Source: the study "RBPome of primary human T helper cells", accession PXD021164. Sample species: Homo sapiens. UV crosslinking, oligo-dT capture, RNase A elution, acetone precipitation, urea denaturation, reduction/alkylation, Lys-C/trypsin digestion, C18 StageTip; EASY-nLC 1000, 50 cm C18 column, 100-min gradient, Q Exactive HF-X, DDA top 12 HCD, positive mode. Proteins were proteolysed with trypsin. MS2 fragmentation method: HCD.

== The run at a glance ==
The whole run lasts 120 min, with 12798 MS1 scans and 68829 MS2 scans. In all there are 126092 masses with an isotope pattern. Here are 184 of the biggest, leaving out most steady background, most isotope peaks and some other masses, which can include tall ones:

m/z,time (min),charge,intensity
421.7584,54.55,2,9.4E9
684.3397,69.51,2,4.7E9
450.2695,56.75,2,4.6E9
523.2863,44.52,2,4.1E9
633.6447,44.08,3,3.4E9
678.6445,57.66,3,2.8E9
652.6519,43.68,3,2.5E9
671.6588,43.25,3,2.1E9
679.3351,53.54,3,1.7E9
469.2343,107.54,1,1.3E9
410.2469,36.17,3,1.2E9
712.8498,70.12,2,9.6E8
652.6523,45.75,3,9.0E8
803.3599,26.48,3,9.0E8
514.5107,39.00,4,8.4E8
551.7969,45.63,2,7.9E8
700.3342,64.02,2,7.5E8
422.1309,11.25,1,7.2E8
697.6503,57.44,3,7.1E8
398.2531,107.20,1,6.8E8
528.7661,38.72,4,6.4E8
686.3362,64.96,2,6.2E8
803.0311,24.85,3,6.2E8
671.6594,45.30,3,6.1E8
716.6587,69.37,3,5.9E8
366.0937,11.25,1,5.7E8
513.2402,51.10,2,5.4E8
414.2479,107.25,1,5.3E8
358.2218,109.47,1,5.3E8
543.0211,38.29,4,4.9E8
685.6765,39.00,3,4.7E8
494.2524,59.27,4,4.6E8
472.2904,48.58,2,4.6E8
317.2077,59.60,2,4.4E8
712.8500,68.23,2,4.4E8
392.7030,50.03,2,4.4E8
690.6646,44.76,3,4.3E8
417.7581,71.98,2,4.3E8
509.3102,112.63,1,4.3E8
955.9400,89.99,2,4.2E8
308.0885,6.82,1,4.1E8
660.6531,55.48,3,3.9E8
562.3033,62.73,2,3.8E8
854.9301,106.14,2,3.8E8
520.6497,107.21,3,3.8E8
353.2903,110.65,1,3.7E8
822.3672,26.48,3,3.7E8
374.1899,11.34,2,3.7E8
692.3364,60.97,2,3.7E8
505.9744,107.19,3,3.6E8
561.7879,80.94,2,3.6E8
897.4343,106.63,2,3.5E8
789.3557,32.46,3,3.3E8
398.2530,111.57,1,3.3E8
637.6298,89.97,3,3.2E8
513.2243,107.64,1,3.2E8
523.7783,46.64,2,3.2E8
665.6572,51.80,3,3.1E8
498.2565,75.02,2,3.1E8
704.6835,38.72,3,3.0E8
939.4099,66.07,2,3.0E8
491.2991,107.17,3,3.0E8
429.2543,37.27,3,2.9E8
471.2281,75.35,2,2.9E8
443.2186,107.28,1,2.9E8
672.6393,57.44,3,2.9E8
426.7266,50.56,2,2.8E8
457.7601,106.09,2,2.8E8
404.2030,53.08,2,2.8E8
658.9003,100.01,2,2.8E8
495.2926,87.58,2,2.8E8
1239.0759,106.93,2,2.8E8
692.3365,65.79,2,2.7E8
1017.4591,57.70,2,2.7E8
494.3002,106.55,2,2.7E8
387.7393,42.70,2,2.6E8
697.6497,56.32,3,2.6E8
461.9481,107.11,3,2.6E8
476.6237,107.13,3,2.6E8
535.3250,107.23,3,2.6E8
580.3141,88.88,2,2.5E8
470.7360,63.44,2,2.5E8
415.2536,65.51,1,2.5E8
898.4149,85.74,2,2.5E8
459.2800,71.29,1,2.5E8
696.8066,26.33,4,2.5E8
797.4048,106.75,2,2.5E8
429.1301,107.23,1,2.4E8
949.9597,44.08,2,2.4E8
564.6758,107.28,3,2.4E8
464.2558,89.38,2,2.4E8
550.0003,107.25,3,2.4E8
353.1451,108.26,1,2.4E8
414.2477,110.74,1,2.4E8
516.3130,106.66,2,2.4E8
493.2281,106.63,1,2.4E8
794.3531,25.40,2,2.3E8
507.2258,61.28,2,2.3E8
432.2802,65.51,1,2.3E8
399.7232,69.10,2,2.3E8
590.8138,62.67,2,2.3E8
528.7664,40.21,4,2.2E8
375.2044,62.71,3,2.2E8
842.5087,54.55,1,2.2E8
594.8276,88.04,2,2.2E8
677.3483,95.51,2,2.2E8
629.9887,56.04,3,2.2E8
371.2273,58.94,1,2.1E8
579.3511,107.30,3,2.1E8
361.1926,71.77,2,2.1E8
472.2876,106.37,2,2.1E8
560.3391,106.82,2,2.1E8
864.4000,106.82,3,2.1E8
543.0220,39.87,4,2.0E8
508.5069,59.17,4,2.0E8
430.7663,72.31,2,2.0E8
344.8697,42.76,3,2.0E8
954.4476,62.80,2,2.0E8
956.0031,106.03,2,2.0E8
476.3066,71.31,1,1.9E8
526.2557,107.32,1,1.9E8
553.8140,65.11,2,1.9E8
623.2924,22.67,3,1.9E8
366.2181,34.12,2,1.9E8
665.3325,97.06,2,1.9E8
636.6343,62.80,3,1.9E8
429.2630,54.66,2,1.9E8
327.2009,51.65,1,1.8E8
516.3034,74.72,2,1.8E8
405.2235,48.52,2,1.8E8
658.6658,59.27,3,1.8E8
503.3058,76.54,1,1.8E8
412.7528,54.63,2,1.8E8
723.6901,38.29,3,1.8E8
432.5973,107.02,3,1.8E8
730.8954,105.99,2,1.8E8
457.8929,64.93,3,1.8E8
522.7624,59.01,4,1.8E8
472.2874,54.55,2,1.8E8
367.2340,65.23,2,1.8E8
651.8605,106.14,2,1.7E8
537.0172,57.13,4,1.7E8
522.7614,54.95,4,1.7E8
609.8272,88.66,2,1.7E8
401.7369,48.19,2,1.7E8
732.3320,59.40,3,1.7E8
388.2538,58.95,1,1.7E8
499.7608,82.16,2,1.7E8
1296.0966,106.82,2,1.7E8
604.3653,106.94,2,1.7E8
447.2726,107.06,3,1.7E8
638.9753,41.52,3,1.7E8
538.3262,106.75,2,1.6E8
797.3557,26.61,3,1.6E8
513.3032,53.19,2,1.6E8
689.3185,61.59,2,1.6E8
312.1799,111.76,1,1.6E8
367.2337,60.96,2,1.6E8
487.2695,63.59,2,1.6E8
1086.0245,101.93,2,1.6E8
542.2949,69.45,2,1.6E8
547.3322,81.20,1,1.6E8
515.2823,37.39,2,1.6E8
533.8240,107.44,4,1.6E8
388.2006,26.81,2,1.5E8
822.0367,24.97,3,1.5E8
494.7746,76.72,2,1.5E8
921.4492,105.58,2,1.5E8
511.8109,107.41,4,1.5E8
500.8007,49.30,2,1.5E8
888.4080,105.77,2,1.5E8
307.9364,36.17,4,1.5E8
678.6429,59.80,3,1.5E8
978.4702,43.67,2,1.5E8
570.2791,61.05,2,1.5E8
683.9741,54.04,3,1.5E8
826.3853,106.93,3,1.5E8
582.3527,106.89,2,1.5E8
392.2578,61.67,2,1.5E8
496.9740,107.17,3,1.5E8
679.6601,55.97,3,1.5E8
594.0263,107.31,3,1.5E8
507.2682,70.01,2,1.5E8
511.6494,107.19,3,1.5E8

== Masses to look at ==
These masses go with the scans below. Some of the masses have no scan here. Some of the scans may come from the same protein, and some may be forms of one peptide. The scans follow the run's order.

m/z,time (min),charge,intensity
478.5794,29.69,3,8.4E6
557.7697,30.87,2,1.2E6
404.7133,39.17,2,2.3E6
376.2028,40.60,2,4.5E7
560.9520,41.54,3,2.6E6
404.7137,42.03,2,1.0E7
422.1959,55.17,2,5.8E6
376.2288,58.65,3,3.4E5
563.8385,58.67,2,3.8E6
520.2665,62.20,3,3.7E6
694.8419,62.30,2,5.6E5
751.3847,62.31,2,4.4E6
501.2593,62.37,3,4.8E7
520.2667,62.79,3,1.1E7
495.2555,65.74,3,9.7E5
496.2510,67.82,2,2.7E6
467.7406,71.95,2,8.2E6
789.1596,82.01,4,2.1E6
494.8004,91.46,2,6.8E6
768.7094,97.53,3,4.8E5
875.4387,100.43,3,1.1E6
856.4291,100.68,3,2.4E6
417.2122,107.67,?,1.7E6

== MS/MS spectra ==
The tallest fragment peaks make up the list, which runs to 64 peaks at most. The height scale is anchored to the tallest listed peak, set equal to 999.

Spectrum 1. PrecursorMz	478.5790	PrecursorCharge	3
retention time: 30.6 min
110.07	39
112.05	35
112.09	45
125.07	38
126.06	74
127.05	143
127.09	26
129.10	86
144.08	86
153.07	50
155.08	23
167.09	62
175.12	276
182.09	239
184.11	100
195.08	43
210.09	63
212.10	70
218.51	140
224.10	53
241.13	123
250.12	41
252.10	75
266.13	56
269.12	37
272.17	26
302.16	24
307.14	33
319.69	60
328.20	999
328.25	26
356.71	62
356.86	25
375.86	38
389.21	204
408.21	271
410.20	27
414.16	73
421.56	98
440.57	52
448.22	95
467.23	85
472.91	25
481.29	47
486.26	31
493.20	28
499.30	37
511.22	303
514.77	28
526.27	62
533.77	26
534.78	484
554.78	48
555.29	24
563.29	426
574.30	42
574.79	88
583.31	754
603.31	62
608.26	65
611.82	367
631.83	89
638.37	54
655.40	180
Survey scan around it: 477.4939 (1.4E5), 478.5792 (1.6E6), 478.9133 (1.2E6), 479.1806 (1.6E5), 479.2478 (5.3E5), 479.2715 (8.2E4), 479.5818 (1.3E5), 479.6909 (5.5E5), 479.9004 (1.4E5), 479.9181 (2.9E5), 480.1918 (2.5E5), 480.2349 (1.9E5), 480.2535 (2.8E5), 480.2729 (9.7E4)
Assignment: (+57.02)-NPPPNSDPNLRR (confidence 0.30); or NPPPNSD(+57.02)PNLRR (confidence 0.05); or anything else (confidence 0.65)
Annotation under the best match: 112.09 [imm(R-NH3)], 144.08 [a1], 175.12 [y1], 184.11 [internal-PN-CO], 212.10 [internal-PN], 241.13 [a2], 252.10 [b2-NH3], 269.12 [b2], 319.69 [y5-NH3^2+], 328.20 [y5^2+], 356.86 [y9^3+], 389.21 [y10^3+], 414.16 [internal-PNSD], 421.56 [y11^3+], 472.91 [parent-NH3^3+], 481.29 [internal-PNLR], 486.26 [y8^2+], 511.22 [internal-PPNSD], 526.27 [y9-NH3^2+], 534.78 [y9^2+], 574.30 [y10-H2O^2+], 574.79 [y10-NH3^2+], 583.31 [y10^2+], 608.26 [internal-PPPNSD], 631.83 [y11^2+], 638.37 [y5-NH3], 655.40 [y5]

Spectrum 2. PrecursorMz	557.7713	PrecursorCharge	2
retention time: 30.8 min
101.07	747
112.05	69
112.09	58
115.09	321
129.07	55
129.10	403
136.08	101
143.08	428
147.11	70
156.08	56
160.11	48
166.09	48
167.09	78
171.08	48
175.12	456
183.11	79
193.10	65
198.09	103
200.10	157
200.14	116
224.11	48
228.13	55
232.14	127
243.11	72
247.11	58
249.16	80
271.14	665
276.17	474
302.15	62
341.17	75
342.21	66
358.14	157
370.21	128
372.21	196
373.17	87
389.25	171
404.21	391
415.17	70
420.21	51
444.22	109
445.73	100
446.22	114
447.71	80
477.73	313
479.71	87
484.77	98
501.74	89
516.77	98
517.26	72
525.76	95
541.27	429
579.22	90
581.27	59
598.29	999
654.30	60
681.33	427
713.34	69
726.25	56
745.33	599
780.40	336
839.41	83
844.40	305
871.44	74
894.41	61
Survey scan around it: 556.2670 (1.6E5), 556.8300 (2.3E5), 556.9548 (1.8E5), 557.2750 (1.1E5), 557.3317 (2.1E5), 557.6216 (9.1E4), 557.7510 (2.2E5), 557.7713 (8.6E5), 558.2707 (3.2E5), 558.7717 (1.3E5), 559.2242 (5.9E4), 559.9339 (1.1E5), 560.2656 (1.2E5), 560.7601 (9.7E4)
Assignment: AAQVM(+15.99)GPPD(+57.02)R (confidence 0.70); or anything else (confidence 0.30)
Annotation: 101.07 [imm(Q)], 112.09 [imm(R-NH3)], 115.09 [a2], 143.08 [b2], 175.12 [y1], 200.10 [internal-AQ], 200.14 [internal-QV-CO], 228.13 [internal-QV], 247.11 [internal-VM(+15.99)], 271.14 [b3], 341.17 [y6-CH4SO^2+], 342.21 [a4], 370.21 [b4], 373.17 [y6^2+], 444.22 [y3], 477.73 [y8-H2O^2+], 541.27 [y4], 581.27 [y5-NH3], 598.29 [y5], 681.33 [y6-CH4SO], 745.33 [y6], 780.40 [y7-CH4SO], 844.40 [y7]

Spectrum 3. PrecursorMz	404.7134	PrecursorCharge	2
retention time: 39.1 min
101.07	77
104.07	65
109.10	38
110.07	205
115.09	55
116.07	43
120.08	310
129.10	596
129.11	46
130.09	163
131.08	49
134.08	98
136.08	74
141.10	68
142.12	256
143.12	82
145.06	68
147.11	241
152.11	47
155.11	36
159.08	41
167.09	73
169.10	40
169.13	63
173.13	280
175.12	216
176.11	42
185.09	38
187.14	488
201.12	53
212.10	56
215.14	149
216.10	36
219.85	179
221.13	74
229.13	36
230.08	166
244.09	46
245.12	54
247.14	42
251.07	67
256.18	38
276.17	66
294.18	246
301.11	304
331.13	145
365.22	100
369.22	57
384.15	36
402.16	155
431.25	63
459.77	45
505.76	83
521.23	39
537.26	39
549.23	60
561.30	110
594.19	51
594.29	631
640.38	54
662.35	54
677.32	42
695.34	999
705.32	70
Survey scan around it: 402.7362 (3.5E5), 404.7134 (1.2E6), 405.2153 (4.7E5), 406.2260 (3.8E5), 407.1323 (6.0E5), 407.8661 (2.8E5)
Assignment: ITGD(+57.02)AFK (confidence 0.90)
Annotation: 120.08 [imm(F)], 129.10 [y1-H2O], 130.09 [y1-NH3], 131.08 [internal-TG-CO], 147.11 [y1], 159.08 [internal-TG], 187.14 [a2], 215.14 [b2], 216.10 [internal-D(+57.02)A-CO], 230.08 [internal-GD(+57.02)], 244.09 [internal-D(+57.02)A], 276.17 [y2-H2O], 294.18 [y2], 301.11 [internal-GD(+57.02)A], 331.13 [internal-TGD(+57.02)], 365.22 [y3], 402.16 [internal-TGD(+57.02)A], 537.26 [y4], 594.29 [y5], 677.32 [y6-H2O], 695.34 [y6]

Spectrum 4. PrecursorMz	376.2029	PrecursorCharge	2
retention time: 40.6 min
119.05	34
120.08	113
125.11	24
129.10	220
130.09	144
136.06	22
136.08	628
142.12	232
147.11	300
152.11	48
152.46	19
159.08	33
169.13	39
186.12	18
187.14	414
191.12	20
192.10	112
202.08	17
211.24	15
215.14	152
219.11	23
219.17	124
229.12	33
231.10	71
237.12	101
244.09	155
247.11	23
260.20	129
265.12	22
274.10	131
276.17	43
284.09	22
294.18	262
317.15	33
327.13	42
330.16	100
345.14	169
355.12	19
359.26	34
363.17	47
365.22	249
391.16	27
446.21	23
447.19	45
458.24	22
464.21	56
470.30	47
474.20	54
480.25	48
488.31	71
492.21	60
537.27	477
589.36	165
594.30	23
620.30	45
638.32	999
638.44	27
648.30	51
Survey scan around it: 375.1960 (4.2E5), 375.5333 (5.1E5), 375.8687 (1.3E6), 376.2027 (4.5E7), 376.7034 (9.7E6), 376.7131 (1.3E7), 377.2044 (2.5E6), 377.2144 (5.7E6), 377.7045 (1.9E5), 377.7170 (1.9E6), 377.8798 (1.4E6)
Compared with scan 3, the neutral mass is about 57.02 Da lighter. Recurring here: scan 3's b2, y1, y2 and y3. Moved by the same mass: that scan's y4 to 480.25, y5 to 537.27, y6 to 638.32.
Assignment: ITGDAFK (confidence 0.99)
Annotation: 120.08 [imm(F)], 129.10 [y1-H2O], 130.09 [y1-NH3], 147.11 [y1], 159.08 [internal-TG], 187.14 [a2], 191.12 [internal-AF-CO], 215.14 [b2], 219.11 [internal-AF], 244.09 [internal-GDA], 274.10 [internal-TGD], 276.17 [y2-H2O], 294.18 [y2], 345.14 [internal-TGDA], 365.22 [y3], 391.16 [internal-GDAF], 480.25 [y4], 537.27 [y5], 620.30 [y6-H2O], 638.32 [y6]

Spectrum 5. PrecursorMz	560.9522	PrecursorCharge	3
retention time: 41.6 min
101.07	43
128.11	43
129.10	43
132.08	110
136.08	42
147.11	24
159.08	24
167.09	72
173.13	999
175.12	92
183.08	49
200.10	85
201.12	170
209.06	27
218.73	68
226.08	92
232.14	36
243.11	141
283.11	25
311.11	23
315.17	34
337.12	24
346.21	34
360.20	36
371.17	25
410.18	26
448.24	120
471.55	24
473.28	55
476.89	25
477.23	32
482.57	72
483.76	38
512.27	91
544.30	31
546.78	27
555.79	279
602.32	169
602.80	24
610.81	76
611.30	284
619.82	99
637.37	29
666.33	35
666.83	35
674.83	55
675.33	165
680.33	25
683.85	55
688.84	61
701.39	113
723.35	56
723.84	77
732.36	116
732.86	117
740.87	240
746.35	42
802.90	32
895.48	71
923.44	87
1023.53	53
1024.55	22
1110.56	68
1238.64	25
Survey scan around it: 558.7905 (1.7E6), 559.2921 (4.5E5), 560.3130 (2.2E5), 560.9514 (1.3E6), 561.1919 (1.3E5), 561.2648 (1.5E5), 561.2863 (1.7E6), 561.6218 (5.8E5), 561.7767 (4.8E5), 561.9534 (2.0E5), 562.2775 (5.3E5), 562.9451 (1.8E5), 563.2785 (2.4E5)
Assignment: SINQQSGAHVELQRN (confidence 0.98)
Annotation: 101.07 [imm(Q)], 173.13 [a2], 201.12 [b2], 243.11 [internal-NQ], 315.17 [b3], 371.17 [internal-NQQ], 448.24 [y7^2+], 483.76 [y8^2+], 512.27 [y9^2+], 546.78 [y10-H2O^2+], 555.79 [y10^2+], 610.81 [y11-H2O^2+], 611.30 [y11-NH3^2+], 619.82 [y11^2+], 674.83 [y12-H2O^2+], 675.33 [y12-NH3^2+], 683.85 [y12^2+], 732.36 [y13-NH3^2+], 732.86 [y13-NH3^2+ isotope], 740.87 [y13^2+], 895.48 [y7], 923.44 [b9], 1023.53 [y9], 1110.56 [y10], 1238.64 [y11]

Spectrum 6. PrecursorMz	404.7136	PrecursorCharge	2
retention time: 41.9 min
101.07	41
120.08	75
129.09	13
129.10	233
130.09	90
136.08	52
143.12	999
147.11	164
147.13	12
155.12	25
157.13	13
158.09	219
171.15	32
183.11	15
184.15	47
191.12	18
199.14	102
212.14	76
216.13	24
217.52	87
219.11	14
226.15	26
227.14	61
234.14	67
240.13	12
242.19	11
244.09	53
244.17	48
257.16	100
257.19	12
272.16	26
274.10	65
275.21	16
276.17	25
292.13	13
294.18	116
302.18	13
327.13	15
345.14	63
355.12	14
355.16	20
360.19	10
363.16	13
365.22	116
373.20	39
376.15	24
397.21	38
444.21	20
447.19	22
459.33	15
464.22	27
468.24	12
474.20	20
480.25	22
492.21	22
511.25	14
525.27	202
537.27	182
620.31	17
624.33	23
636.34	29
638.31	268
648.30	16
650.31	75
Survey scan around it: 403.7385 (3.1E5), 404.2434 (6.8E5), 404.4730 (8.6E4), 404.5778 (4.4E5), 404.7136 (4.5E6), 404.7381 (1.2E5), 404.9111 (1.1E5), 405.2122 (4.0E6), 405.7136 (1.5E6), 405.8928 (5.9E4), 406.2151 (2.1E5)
Assignment: none found

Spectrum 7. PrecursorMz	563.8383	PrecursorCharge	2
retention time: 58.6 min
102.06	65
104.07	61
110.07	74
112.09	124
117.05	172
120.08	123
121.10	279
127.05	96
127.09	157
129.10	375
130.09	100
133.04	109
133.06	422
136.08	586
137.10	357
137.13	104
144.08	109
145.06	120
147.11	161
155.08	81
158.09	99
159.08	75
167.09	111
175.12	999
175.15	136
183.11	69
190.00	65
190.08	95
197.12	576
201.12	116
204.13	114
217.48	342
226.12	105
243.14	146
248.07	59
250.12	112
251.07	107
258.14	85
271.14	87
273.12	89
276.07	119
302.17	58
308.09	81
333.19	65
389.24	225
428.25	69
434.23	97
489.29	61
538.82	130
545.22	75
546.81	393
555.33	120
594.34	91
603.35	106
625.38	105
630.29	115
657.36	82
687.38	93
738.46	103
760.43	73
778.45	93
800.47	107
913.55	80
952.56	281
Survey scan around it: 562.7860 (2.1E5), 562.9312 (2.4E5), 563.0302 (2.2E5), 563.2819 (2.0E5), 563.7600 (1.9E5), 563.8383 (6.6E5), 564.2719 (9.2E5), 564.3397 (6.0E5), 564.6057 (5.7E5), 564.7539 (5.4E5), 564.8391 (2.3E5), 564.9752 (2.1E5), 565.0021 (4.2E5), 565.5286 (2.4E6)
Assignment: (+57.02)-RLLGQIVDR (confidence 0.80); or anything else (confidence 0.20)
Annotation: 112.09 [imm(R-NH3)], 158.09 [y1-NH3], 175.12 [y1], 273.12 [y2-NH3], 625.38 [b5], 687.38 [y6], 738.46 [b6], 800.47 [y7], 913.55 [y8], 952.56 [b8]

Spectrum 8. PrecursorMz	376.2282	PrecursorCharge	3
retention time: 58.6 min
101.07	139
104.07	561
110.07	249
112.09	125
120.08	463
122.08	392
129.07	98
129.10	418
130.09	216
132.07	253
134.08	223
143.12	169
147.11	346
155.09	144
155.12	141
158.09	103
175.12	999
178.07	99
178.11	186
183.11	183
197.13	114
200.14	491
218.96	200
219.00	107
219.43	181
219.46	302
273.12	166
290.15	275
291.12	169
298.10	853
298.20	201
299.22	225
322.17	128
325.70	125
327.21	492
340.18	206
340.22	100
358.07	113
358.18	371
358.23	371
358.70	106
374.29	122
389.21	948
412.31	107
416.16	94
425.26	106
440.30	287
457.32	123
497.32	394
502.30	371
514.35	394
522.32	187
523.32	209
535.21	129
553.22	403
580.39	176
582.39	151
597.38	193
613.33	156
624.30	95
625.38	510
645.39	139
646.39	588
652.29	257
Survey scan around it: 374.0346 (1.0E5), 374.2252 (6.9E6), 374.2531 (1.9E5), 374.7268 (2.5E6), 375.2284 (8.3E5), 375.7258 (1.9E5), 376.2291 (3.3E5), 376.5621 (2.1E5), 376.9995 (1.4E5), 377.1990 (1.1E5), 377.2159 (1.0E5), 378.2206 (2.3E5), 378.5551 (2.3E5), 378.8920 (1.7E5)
Assignment: (+57.02)-RLLGQIVDR (confidence 0.70); or anything else (confidence 0.30)
Annotation: 101.07 [imm(Q)], 112.09 [imm(R-NH3)], 158.09 [y1-NH3], 175.12 [y1], 273.12 [y2-NH3], 290.15 [y2], 299.22 [a2], 327.21 [b2], 389.21 [y3], 412.31 [a3], 440.30 [b3], 497.32 [b4], 502.30 [y4], 597.38 [a5], 613.33 [y5-NH3], 625.38 [b5]

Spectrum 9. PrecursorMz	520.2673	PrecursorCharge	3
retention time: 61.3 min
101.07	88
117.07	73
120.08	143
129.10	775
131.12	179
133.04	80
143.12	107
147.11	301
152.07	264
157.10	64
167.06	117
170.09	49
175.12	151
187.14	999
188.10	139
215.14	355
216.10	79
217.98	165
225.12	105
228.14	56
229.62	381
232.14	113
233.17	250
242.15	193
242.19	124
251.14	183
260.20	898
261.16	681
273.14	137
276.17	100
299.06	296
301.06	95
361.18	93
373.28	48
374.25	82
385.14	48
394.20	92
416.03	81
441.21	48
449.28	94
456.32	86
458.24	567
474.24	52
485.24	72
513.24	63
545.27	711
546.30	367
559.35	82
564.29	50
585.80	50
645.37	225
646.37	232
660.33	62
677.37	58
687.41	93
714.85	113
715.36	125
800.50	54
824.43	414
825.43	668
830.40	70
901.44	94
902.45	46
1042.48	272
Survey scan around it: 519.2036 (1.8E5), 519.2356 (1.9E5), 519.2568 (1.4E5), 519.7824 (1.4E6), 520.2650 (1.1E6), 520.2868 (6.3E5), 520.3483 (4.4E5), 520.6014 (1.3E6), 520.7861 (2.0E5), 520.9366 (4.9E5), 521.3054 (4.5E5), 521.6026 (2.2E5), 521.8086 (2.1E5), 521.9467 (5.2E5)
Assignment: IQFKPDDGISPE(+57.02)R (confidence 0.75); or anything else (confidence 0.25)
Annotation: 101.07 [imm(Q)], 120.08 [imm(F)], 175.12 [y1], 225.12 [b2-NH3], 229.62 [y3^2+], 242.15 [b2], 273.14 [y4^2+], 361.18 [y2], 385.14 [internal-PDDG], 441.21 [y3-NH3], 458.24 [y3], 513.24 [y9-NH3^2+], 545.27 [y4], 585.80 [y10^2+], 714.85 [y12-NH3^2+], 715.36 [y6], 830.40 [y7], 901.44 [b8], 1042.48 [y9]

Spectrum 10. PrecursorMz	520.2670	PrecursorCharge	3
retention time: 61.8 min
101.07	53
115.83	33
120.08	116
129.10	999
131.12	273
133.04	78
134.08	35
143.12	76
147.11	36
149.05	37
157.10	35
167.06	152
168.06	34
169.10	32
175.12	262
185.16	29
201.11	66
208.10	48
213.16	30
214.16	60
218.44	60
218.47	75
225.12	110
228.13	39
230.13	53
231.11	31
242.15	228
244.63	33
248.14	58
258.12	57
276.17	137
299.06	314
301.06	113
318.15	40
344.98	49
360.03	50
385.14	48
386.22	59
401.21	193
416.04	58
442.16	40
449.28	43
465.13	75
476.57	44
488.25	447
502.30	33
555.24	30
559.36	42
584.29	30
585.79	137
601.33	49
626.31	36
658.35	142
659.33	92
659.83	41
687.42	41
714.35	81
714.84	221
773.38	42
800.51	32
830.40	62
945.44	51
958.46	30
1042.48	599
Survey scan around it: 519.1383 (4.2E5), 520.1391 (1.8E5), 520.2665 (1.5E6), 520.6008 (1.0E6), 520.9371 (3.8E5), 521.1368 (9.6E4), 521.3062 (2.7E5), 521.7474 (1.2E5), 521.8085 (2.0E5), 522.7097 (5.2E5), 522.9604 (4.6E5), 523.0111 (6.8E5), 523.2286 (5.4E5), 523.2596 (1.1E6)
Assignment: IQFKPDD(+57.02)GISPER (confidence 0.40); or IQFKPD(+57.02)DGISPER (confidence 0.35); or anything else (confidence 0.25)
Annotation under the best match: 101.07 [imm(Q)], 120.08 [imm(F)], 175.12 [y1], 201.11 [y3^2+], 214.16 [a2], 225.12 [b2-NH3], 242.15 [b2], 244.63 [y4^2+], 276.17 [internal-FK], 385.14 [internal-PDD(+57.02)], 401.21 [y3], 442.16 [internal-PDD(+57.02)G], 488.25 [y4], 555.24 [internal-PDD(+57.02)GI], 585.79 [y10^2+], 601.33 [y5], 658.35 [y6], 659.33 [y11^2+], 714.35 [y12-H2O^2+], 714.84 [y12-NH3^2+], 830.40 [y7], 958.46 [b8], 1042.48 [y9]

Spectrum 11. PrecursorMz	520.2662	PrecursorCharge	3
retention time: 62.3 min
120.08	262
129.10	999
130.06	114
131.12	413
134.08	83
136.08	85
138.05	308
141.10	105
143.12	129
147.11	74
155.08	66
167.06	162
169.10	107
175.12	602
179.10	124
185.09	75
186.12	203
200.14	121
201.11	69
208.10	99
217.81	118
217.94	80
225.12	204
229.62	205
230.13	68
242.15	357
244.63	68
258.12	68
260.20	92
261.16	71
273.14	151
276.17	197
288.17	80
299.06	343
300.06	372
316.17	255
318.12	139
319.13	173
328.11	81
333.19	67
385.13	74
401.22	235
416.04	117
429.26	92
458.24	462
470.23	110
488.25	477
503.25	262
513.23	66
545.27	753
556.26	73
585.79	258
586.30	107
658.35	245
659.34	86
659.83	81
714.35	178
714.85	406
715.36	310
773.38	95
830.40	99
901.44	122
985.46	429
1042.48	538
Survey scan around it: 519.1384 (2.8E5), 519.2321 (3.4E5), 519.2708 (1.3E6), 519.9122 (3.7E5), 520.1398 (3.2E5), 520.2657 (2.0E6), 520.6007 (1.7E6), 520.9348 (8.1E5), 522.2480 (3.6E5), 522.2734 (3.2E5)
Assignment: IQFKPDDGISPE(+57.02)R (confidence 0.65); or anything else (confidence 0.35)
Annotation: 120.08 [imm(F)], 175.12 [y1], 185.09 [internal-SP], 225.12 [b2-NH3], 229.62 [y3^2+], 242.15 [b2], 273.14 [y4^2+], 276.17 [internal-FK], 328.11 [internal-PDD], 385.13 [internal-PDDG], 458.24 [y3], 513.23 [y9-NH3^2+], 545.27 [y4], 585.79 [y10^2+], 658.35 [y5], 714.35 [y12-H2O^2+], 714.85 [y12-NH3^2+], 830.40 [y7], 901.44 [b8], 1042.48 [y9]

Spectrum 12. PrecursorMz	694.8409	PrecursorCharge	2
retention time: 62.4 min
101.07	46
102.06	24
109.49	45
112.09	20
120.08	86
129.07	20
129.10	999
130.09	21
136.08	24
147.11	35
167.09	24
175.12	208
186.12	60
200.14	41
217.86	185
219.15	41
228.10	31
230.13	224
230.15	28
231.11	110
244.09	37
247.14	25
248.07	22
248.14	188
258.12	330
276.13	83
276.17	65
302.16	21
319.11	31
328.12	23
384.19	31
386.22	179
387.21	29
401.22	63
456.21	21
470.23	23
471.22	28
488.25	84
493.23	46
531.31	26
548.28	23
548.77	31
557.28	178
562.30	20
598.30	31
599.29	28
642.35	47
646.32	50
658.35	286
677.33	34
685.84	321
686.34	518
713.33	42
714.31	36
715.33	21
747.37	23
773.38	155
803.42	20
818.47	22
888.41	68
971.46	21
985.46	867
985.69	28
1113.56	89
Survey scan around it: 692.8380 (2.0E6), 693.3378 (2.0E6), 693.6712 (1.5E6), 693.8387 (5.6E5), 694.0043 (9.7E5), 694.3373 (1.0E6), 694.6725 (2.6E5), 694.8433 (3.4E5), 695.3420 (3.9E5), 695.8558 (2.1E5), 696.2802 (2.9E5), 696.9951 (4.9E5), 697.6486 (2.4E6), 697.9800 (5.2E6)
Assignment: QFKPDDGISPER (confidence 0.99)
Annotation: 101.07 [a1], 102.06 [imm(E)], 112.09 [imm(R-NH3)], 120.08 [imm(F)], 175.12 [y1], 248.14 [a2], 258.12 [b2-H2O], 276.13 [b2], 276.17 [internal-FK], 384.19 [y3-NH3], 386.22 [b3-H2O], 401.22 [y3], 456.21 [internal-KPDD], 471.22 [y4-NH3], 488.25 [y4], 493.23 [y9^2+], 548.28 [y10-H2O^2+], 548.77 [y10-NH3^2+], 557.28 [y10^2+], 598.30 [b5-H2O], 658.35 [y6], 685.84 [parent-H2O^2+], 686.34 [parent-NH3^2+], 713.33 [b6-H2O], 714.31 [b6-NH3], 773.38 [y7], 888.41 [y8], 985.46 [y9], 1113.56 [y10]

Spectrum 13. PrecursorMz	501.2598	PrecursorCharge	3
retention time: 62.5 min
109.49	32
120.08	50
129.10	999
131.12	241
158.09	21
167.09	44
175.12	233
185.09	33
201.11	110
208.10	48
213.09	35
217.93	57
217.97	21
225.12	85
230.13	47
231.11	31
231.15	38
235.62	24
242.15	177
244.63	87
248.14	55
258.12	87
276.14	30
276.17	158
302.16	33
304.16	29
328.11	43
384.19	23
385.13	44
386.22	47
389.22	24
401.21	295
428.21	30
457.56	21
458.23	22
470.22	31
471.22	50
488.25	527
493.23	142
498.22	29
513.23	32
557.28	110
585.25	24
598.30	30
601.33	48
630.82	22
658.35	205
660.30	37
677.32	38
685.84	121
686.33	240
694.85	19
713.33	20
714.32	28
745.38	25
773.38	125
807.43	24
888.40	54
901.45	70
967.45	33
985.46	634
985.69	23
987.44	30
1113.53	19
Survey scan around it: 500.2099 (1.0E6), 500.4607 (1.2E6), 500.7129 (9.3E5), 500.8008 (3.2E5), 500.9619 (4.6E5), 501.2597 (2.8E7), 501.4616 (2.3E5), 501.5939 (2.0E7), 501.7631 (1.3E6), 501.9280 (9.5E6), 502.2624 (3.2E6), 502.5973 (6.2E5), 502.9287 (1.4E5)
Compared with scan 12, the neutral mass is about 113.09 Da heavier. Recurring here: scan 12's y3, y4, y6, y7, y8, y9, y9^2+ and y10^2+. Shifted by that mass: scan 12's b2 to 389.22 (b3 here).
Assignment: IQFKPDDGISPER (confidence 0.99)
Annotation: 120.08 [imm(F)], 158.09 [y1-NH3], 175.12 [y1], 185.09 [internal-SP], 201.11 [y3^2+], 213.09 [internal-PD], 225.12 [b2-NH3], 235.62 [y4-H2O^2+], 242.15 [b2], 244.63 [y4^2+], 276.17 [internal-FK], 304.16 [y2], 328.11 [internal-PDD], 384.19 [y3-NH3], 389.22 [b3], 401.21 [y3], 471.22 [y4-NH3], 488.25 [y4], 493.23 [y9^2+], 498.22 [internal-PDDGI], 557.28 [y10^2+], 585.25 [internal-PDDGIS], 601.33 [y5], 630.82 [y11^2+], 658.35 [y6], 685.84 [y12-H2O^2+], 686.33 [y12-NH3^2+], 694.85 [y12^2+], 773.38 [y7], 888.40 [y8], 901.45 [b8], 967.45 [y9-H2O], 985.46 [y9]

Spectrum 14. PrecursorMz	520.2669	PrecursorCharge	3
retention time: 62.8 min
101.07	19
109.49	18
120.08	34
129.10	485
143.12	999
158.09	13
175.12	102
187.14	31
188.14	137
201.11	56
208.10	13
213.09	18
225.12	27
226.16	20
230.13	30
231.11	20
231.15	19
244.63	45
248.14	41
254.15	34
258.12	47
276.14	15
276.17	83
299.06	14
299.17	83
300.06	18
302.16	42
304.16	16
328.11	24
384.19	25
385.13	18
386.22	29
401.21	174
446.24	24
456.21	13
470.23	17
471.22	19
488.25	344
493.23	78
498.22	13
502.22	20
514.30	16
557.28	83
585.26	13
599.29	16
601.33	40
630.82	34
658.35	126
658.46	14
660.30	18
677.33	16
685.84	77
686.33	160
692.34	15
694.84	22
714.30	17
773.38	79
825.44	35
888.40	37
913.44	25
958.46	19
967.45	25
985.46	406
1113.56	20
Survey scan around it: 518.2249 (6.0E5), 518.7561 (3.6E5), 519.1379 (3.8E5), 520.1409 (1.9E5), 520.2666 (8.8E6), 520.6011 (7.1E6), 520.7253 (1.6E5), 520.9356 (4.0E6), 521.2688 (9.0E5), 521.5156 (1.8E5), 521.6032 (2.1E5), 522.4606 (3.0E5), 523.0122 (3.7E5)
Relative to scan 13, the neutral mass is about 57.02 Da heavier. Shared peaks include scan 13's y6, y7, y8, y9, y9^2+, y10^2+, y11^2+ and y12^2+. Moved by the same mass: scan 13's b2 to 299.17, b3 to 446.24, b8 to 958.46.
Assignment: (+57.02)-IQFKPDDGISPER (confidence 0.90)
Annotation: 101.07 [imm(Q)], 120.08 [imm(F)], 143.12 [a1], 158.09 [y1-NH3], 175.12 [y1], 201.11 [y3^2+], 213.09 [internal-PD], 226.16 [internal-KP], 244.63 [y4^2+], 276.17 [internal-FK], 299.17 [b2], 304.16 [y2], 328.11 [internal-PDD], 384.19 [y3-NH3], 385.13 [internal-PDDG], 401.21 [y3], 446.24 [b3], 456.21 [internal-KPDD], 471.22 [y4-NH3], 488.25 [y4], 493.23 [y9^2+], 498.22 [internal-PDDGI], 557.28 [y10^2+], 601.33 [y5], 630.82 [y11^2+], 658.35 [y6], 685.84 [y12-H2O^2+], 686.33 [y12-NH3^2+], 694.84 [y12^2+], 773.38 [y7], 888.40 [y8], 958.46 [b8], 967.45 [y9-H2O], 985.46 [y9], 1113.56 [y10]

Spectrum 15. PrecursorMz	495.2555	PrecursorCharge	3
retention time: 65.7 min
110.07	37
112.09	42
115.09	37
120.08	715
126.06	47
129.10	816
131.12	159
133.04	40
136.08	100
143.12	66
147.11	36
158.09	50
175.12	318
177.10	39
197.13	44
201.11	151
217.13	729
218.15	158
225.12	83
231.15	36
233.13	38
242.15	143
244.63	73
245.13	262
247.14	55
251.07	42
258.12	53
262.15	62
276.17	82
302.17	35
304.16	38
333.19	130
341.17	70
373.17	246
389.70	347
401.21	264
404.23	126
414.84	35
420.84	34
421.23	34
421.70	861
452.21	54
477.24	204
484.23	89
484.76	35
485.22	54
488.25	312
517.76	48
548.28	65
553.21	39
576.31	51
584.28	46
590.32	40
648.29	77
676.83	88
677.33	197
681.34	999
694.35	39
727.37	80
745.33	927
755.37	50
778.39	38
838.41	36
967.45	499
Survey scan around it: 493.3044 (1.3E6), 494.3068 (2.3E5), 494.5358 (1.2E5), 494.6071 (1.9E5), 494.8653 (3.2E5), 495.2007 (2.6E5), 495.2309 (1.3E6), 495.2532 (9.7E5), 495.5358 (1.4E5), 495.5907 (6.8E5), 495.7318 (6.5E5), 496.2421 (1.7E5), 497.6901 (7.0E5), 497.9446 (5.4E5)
Against scan 13, this peptide measures about 18.01 Da lighter. The peaks in common include scan 13's b2, y1, y2, y3, y3^2+, y4 and y4^2+. Moved by the same mass, divided by the ion's charge: that scan's y7 to 755.37, y9 to 967.45, y9^2+ to 484.23, y10^2+ to 548.28.
Assignment: IQFKPDD(-18.01)GISPER (confidence 0.70); or IQFKPD(-18.01)DGISPER (confidence 0.15); or anything else (confidence 0.15)
Annotation under the best match: 112.09 [imm(R-NH3)], 120.08 [imm(F)], 158.09 [y1-NH3], 175.12 [y1], 201.11 [y3^2+], 225.12 [b2-NH3], 242.15 [b2], 244.63 [y4^2+], 304.16 [y2], 401.21 [y3], 404.23 [internal-QFK], 484.23 [y9^2+], 488.25 [y4], 548.28 [y10^2+], 676.83 [y12-H2O^2+], 677.33 [y12-NH3^2+], 755.37 [y7], 967.45 [y9]

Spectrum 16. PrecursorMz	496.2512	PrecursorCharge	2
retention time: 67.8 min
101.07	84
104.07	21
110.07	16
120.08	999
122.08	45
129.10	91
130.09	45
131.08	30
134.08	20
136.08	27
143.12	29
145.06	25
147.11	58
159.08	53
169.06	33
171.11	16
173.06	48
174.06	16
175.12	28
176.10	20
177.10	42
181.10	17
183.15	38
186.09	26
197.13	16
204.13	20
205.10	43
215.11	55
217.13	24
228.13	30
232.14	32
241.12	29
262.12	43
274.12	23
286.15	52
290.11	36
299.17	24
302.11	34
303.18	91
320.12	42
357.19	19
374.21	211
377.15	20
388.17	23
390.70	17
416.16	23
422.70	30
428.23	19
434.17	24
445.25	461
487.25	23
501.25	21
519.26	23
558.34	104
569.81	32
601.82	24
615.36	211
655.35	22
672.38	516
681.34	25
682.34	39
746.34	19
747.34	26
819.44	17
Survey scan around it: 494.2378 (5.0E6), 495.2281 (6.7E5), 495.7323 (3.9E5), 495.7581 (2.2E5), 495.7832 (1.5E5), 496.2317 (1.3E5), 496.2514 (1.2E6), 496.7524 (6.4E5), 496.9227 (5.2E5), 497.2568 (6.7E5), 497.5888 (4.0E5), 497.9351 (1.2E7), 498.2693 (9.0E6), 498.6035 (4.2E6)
Assignment: no peptide assigned

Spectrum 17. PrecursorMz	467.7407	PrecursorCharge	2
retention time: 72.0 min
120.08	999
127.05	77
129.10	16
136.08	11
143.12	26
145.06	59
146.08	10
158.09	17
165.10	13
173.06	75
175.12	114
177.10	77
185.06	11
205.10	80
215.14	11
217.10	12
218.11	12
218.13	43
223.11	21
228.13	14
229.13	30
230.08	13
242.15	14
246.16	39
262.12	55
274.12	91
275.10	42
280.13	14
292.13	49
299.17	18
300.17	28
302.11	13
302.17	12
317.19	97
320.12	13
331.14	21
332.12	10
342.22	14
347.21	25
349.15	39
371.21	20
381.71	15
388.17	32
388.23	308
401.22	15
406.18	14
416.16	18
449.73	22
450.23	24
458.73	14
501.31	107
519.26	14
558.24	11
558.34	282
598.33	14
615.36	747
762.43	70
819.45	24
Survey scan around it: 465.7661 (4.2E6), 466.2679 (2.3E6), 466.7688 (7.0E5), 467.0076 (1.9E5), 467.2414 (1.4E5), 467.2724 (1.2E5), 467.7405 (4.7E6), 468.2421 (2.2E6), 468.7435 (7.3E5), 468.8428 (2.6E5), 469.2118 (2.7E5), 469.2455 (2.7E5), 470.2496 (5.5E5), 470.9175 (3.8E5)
Assignment: DGFGGLAAAR (confidence 0.99)
Annotation: 120.08 [imm(F)], 145.06 [a2], 158.09 [y1-NH3], 173.06 [b2], 175.12 [y1], 177.10 [internal-GF-CO], 205.10 [internal-GF], 228.13 [internal-GGL], 229.13 [y2-NH3], 242.15 [internal-GLA], 246.16 [y2], 262.12 [internal-GFG], 292.13 [a3], 299.17 [internal-GGLA], 300.17 [y3-NH3], 302.11 [b3-H2O], 317.19 [y3], 320.12 [b3], 371.21 [y4-NH3], 381.71 [y8^2+], 388.23 [y4], 416.16 [b5-H2O], 458.73 [parent-H2O^2+], 501.31 [y5], 558.34 [y6], 598.33 [y7-NH3], 615.36 [y7], 762.43 [y8], 819.45 [y9]

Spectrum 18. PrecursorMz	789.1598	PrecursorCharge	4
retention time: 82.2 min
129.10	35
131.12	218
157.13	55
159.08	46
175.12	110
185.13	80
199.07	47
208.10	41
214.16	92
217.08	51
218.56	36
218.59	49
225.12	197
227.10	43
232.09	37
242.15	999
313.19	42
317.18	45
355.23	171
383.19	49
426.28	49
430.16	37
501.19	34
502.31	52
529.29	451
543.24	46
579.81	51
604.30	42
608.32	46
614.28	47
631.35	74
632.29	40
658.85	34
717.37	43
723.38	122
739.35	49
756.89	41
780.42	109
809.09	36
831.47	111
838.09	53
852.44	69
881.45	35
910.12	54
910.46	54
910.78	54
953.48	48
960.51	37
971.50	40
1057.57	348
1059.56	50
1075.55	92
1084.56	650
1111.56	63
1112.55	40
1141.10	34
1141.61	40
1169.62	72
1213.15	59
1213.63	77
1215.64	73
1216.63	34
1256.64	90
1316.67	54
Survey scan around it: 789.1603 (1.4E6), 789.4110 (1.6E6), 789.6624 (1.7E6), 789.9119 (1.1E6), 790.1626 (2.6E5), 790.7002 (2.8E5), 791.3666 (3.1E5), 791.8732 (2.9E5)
Assignment: IQIASESSGIPERPC(+57.02)VLTGTPESIEQAKR (confidence 0.99)
Annotation: 157.13 [internal-IA-CO], 159.08 [internal-AS], 175.12 [y1], 185.13 [internal-IA], 199.07 [internal-SE-H2O], 214.16 [a2], 217.08 [internal-SE], 225.12 [b2-NH3], 227.10 [internal-PE], 232.09 [internal-SSG], 242.15 [b2], 313.19 [internal-QIA], 355.23 [b3], 426.28 [b4], 502.31 [y4], 529.29 [y9^2+], 579.81 [y10^2+], 608.32 [y11^2+], 631.35 [y5], 658.85 [y12^2+], 723.38 [y19^3+], 809.09 [y22^3+], 831.47 [y7], 838.09 [y23^3+], 910.12 [y25^3+], 910.46 [b17-H2O^2+], 960.51 [y8], 971.50 [y17^2+], 1057.57 [y9], 1075.55 [y19-H2O^2+], 1084.56 [y19^2+], 1141.10 [y20^2+], 1169.62 [y21^2+], 1213.15 [y22^2+], 1215.64 [y11], 1256.64 [y23^2+], 1316.67 [y12]

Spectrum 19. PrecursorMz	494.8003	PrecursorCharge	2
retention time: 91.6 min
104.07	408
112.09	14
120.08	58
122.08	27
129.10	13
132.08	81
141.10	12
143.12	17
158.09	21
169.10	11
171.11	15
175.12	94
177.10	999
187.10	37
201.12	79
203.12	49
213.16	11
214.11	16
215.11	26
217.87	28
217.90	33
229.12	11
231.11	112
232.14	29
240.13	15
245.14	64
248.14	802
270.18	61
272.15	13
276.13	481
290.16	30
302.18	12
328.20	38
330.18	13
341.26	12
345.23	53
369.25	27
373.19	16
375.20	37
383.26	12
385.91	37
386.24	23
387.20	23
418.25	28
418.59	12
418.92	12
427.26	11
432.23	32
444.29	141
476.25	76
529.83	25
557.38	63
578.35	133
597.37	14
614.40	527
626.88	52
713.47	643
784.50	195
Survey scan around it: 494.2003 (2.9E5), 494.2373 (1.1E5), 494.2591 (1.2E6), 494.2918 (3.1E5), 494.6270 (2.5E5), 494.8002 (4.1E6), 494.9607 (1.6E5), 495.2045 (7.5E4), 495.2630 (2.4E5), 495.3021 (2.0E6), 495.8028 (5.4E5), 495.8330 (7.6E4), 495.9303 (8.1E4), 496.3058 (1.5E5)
Assignment: (+57.02)-FAVGIVIGR (confidence 0.85); or anything else (confidence 0.15)
Annotation: 112.09 [imm(R-NH3)], 120.08 [imm(F)], 143.12 [internal-AV-CO], 158.09 [y1-NH3], 171.11 [internal-AV], 175.12 [y1], 177.10 [a1], 213.16 [internal-IV], 215.11 [y2-NH3], 232.14 [y2], 248.14 [a2], 270.18 [internal-VGI], 276.13 [b2], 328.20 [y3-NH3], 345.23 [y3], 369.25 [internal-VGIV], 375.20 [b3], 383.26 [internal-GIVI], 427.26 [y4-NH3], 432.23 [b4], 444.29 [y4], 557.38 [y5], 597.37 [y6-NH3], 614.40 [y6], 713.47 [y7], 784.50 [y8]

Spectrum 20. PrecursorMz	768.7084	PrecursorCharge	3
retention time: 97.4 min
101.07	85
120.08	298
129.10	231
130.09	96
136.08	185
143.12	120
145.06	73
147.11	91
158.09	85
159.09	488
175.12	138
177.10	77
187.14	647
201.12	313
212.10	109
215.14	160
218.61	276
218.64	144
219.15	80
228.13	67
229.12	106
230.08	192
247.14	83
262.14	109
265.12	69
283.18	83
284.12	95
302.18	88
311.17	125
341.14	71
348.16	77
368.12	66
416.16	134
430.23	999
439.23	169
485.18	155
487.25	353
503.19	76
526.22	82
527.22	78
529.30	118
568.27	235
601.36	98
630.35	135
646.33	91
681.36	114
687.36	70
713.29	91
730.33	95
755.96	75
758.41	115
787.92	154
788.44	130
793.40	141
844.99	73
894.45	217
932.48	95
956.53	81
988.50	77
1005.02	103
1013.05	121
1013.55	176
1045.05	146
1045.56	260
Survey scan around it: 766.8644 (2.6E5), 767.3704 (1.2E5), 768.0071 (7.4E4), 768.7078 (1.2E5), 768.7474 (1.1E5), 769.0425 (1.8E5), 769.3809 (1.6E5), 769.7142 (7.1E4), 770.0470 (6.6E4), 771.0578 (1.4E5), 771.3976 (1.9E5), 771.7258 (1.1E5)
Assignment: (+57.02)-GDWSVGAPGGVQEITYTVPADK (confidence 0.45); or GD(+57.02)WSVGAPGGVQEITYTVPADK (confidence 0.25); or anything else (confidence 0.30)
Annotation under the best match: 101.07 [imm(Q)], 129.10 [y1-H2O], 130.09 [y1-NH3], 136.08 [imm(Y)], 147.11 [y1], 159.09 [imm(W)], 212.10 [internal-PGG], 228.13 [internal-VGA], 230.08 [b2], 262.14 [y2], 284.12 [internal-PAD], 311.17 [internal-PGGV], 416.16 [b3], 430.23 [y4], 439.23 [internal-PGGVQ], 485.18 [b4-H2O], 503.19 [b4], 529.30 [y5], 568.27 [internal-PGGVQE], 630.35 [y6], 787.92 [y15^2+], 793.40 [y7], 894.45 [y8]

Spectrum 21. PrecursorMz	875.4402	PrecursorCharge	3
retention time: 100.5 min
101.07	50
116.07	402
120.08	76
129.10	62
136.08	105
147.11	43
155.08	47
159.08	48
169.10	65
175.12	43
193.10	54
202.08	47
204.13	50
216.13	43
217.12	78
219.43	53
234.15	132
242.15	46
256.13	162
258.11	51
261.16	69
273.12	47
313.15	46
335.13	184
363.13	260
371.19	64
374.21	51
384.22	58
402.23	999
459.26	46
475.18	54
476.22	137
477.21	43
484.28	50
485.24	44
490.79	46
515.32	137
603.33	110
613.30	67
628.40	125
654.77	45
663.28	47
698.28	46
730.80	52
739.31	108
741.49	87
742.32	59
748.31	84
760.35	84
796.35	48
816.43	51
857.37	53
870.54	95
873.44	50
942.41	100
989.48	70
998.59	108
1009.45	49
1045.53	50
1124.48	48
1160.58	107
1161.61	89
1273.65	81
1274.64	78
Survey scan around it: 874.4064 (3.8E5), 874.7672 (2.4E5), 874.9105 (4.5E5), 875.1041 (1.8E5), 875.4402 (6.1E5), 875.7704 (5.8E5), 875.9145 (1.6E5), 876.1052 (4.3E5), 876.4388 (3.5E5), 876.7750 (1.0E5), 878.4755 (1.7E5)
Assignment: NGPGFH(+57.02)NDIDSNSTIQEILIPASK (confidence 0.45); or NGPGFHND(+57.02)IDSNSTIQEILIPASK (confidence 0.15); or (+57.02)-NGPGFHNDIDSNSTIQEILIPASK (confidence 0.10); or anything else (confidence 0.30)
Annotation under the best match: 101.07 [imm(Q)], 120.08 [imm(F)], 129.10 [y1-H2O], 147.11 [y1], 155.08 [internal-GP], 159.08 [internal-AS], 169.10 [internal-PA], 202.08 [internal-SN], 216.13 [y2-H2O], 217.12 [y2-NH3], 234.15 [y2], 242.15 [internal-IQ], 256.13 [internal-PAS], 258.11 [internal-QE], 371.19 [internal-IQE], 384.22 [y4-H2O], 402.23 [y4], 484.28 [internal-IQEI], 490.79 [y9-H2O^2+], 515.32 [y5], 628.40 [y6], 654.77 [b12-NH3^2+], 663.28 [b12^2+], 698.28 [b13-NH3^2+], 741.49 [y7], 748.31 [b14-H2O^2+], 870.54 [y8], 942.41 [b17^2+], 998.59 [y9], 1009.45 [b9], 1124.48 [b10]

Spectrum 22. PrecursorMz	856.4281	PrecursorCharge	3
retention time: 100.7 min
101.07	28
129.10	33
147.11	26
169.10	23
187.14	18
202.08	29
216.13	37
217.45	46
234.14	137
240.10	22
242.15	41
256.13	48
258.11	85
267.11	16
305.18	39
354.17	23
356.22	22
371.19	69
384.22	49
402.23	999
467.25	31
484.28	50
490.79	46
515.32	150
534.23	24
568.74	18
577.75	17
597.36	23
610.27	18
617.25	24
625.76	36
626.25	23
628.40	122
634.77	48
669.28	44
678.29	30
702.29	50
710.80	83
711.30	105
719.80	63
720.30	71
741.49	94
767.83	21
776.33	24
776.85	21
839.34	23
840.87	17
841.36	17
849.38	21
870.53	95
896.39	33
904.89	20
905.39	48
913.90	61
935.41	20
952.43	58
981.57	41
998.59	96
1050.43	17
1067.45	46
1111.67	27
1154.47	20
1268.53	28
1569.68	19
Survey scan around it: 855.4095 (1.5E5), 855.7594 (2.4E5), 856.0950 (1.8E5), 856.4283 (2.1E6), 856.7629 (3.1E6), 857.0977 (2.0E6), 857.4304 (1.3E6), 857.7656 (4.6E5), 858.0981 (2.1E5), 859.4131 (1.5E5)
Assignment: NGPGFHNDIDSNSTIQEILIPASK (confidence 0.99)
Annotation: 101.07 [imm(Q)], 129.10 [y1-H2O], 147.11 [y1], 169.10 [internal-PA], 202.08 [internal-SN], 216.13 [y2-H2O], 234.14 [y2], 240.10 [internal-QE-H2O], 242.15 [internal-IQ], 256.13 [internal-PAS], 258.11 [internal-QE], 305.18 [y3], 356.22 [internal-EIL], 371.19 [internal-IQE], 384.22 [y4-H2O], 402.23 [y4], 484.28 [internal-IQEI], 490.79 [y9-H2O^2+], 515.32 [y5], 534.23 [b10^2+], 568.74 [b11-H2O^2+], 577.75 [b11^2+], 610.27 [b6], 625.76 [b12-H2O^2+], 626.25 [b12-NH3^2+], 628.40 [y6], 634.77 [b12^2+], 669.28 [b13-H2O^2+], 678.29 [b13^2+], 719.80 [b14-H2O^2+], 720.30 [b14-H2O^2+ isotope], 741.49 [y7], 839.34 [b8], 840.87 [b16-NH3^2+], 849.38 [b16^2+], 870.53 [y8], 904.89 [b17-H2O^2+], 905.39 [b17-NH3^2+], 913.90 [b17^2+], 935.41 [b9-NH3], 952.43 [b9], 981.57 [y9-NH3], 998.59 [y9], 1050.43 [b10-NH3], 1067.45 [b10], 1111.67 [y10], 1268.53 [b12], 1569.68 [b15]

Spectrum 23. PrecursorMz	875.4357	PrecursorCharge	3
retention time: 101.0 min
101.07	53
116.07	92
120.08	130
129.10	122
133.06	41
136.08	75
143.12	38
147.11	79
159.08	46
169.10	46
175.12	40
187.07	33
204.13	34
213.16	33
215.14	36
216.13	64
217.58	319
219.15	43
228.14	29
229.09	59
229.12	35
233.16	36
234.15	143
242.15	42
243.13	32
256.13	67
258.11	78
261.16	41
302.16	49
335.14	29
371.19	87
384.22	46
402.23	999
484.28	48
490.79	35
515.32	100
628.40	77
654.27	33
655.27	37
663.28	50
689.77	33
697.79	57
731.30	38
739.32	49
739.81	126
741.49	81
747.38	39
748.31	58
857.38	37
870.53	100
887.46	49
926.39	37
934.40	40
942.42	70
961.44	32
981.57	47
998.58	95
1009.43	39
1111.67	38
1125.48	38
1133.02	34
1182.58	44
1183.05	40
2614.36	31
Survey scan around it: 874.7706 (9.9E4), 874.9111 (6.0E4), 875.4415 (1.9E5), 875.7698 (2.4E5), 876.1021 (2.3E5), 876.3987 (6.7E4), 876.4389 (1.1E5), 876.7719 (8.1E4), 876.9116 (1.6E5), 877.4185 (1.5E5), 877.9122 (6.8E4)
Relative to scan 22, this peptide measures about 57.02 Da heavier. The peaks in common include scan 22's y2, y4, y5, y6, y7, y8, y9 and y10. Moved by the same mass, divided by the ion's charge: scan 22's b9 to 1009.43, b12^2+ to 663.28, b17^2+ to 942.42.
Assignment: (+57.02)-NGPGFHNDIDSNSTIQEILIPASK (confidence 0.60); or NGPGFH(+57.02)NDIDSNSTIQEILIPASK (confidence 0.05); or anything else (confidence 0.35)
Annotation under the best match: 101.07 [imm(Q)], 120.08 [imm(F)], 129.10 [y1-H2O], 147.11 [y1], 159.08 [internal-AS], 169.10 [internal-PA], 215.14 [internal-TI], 216.13 [y2-H2O], 229.09 [b2], 229.12 [internal-DI], 234.15 [y2], 242.15 [internal-IQ], 243.13 [internal-EI], 256.13 [internal-PAS], 258.11 [internal-QE], 371.19 [internal-IQE], 384.22 [y4-H2O], 402.23 [y4], 484.28 [internal-IQEI], 490.79 [y9-H2O^2+], 515.32 [y5], 628.40 [y6], 654.27 [b12-H2O^2+], 663.28 [b12^2+], 697.79 [b13-H2O^2+], 741.49 [y7], 748.31 [b14-H2O^2+], 870.53 [y8], 942.42 [b17^2+], 981.57 [y9-NH3], 998.58 [y9], 1009.43 [b9], 1111.67 [y10]

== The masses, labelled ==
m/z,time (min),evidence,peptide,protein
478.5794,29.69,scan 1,(+57.02)-NPPPNSDPNLRR (only a guess),"FUBP3, if the peptide is right"
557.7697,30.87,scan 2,AAQVM(+15.99)GPPD(+57.02)R (uncertain),"FUBP3, if the peptide is right"
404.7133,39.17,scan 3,ITGD(+57.02)AFK,FUBP3
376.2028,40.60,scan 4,ITGDAFK,FUBP3
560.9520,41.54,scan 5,SINQQSGAHVELQRN,FUBP3
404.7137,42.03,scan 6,no label,-
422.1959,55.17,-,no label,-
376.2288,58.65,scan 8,(+57.02)-RLLGQIVDR (uncertain),"FUBP3, if the peptide is right"
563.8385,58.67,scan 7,(+57.02)-RLLGQIVDR (uncertain),"FUBP3, if the peptide is right"
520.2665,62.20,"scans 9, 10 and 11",IQFKPDDGISPE(+57.02)R (uncertain),"FUBP3, if the peptide is right"
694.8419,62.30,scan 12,QFKPDDGISPER,FUBP3
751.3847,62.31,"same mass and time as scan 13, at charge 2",IQFKPDDGISPER,FUBP3
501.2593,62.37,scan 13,IQFKPDDGISPER,FUBP3
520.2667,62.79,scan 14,(+57.02)-IQFKPDDGISPER,FUBP3
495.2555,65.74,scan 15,IQFKPDD(-18.01)GISPER (site uncertain),FUBP3
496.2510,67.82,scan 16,no label,-
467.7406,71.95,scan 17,DGFGGLAAAR,FUBP3
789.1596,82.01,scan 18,IQIASESSGIPERPC(+57.02)VLTGTPESIEQAKR,FUBP3
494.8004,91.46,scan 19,(+57.02)-FAVGIVIGR,FUBP3 (or a close relative)
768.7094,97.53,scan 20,(+57.02)-GDWSVGAPGGVQEITYTVPADK (only a guess),"FUBP3, if the peptide is right"
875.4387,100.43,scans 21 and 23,(+57.02)-NGPGFHNDIDSNSTIQEILIPASK (uncertain),"FUBP3, if the peptide is right"
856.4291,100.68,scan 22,NGPGFHNDIDSNSTIQEILIPASK,FUBP3
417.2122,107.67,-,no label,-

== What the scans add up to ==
- Scans 3, 4, 5, 12, 13, 14, 15, 17, 18, 19 and 22: 8 peptides of Far upstream element-binding protein 3 (FUBP3, Q96I24). These scans cover residues 111-139, 150-173, 214-220, 263-271, 287-299, 328-337 and 379-393 of its 572 residues. 1 of the peptides could also come from a close relative. Scans 1, 2, 7, 8, 9, 10, 11, 20, 21 and 23 may belong here too.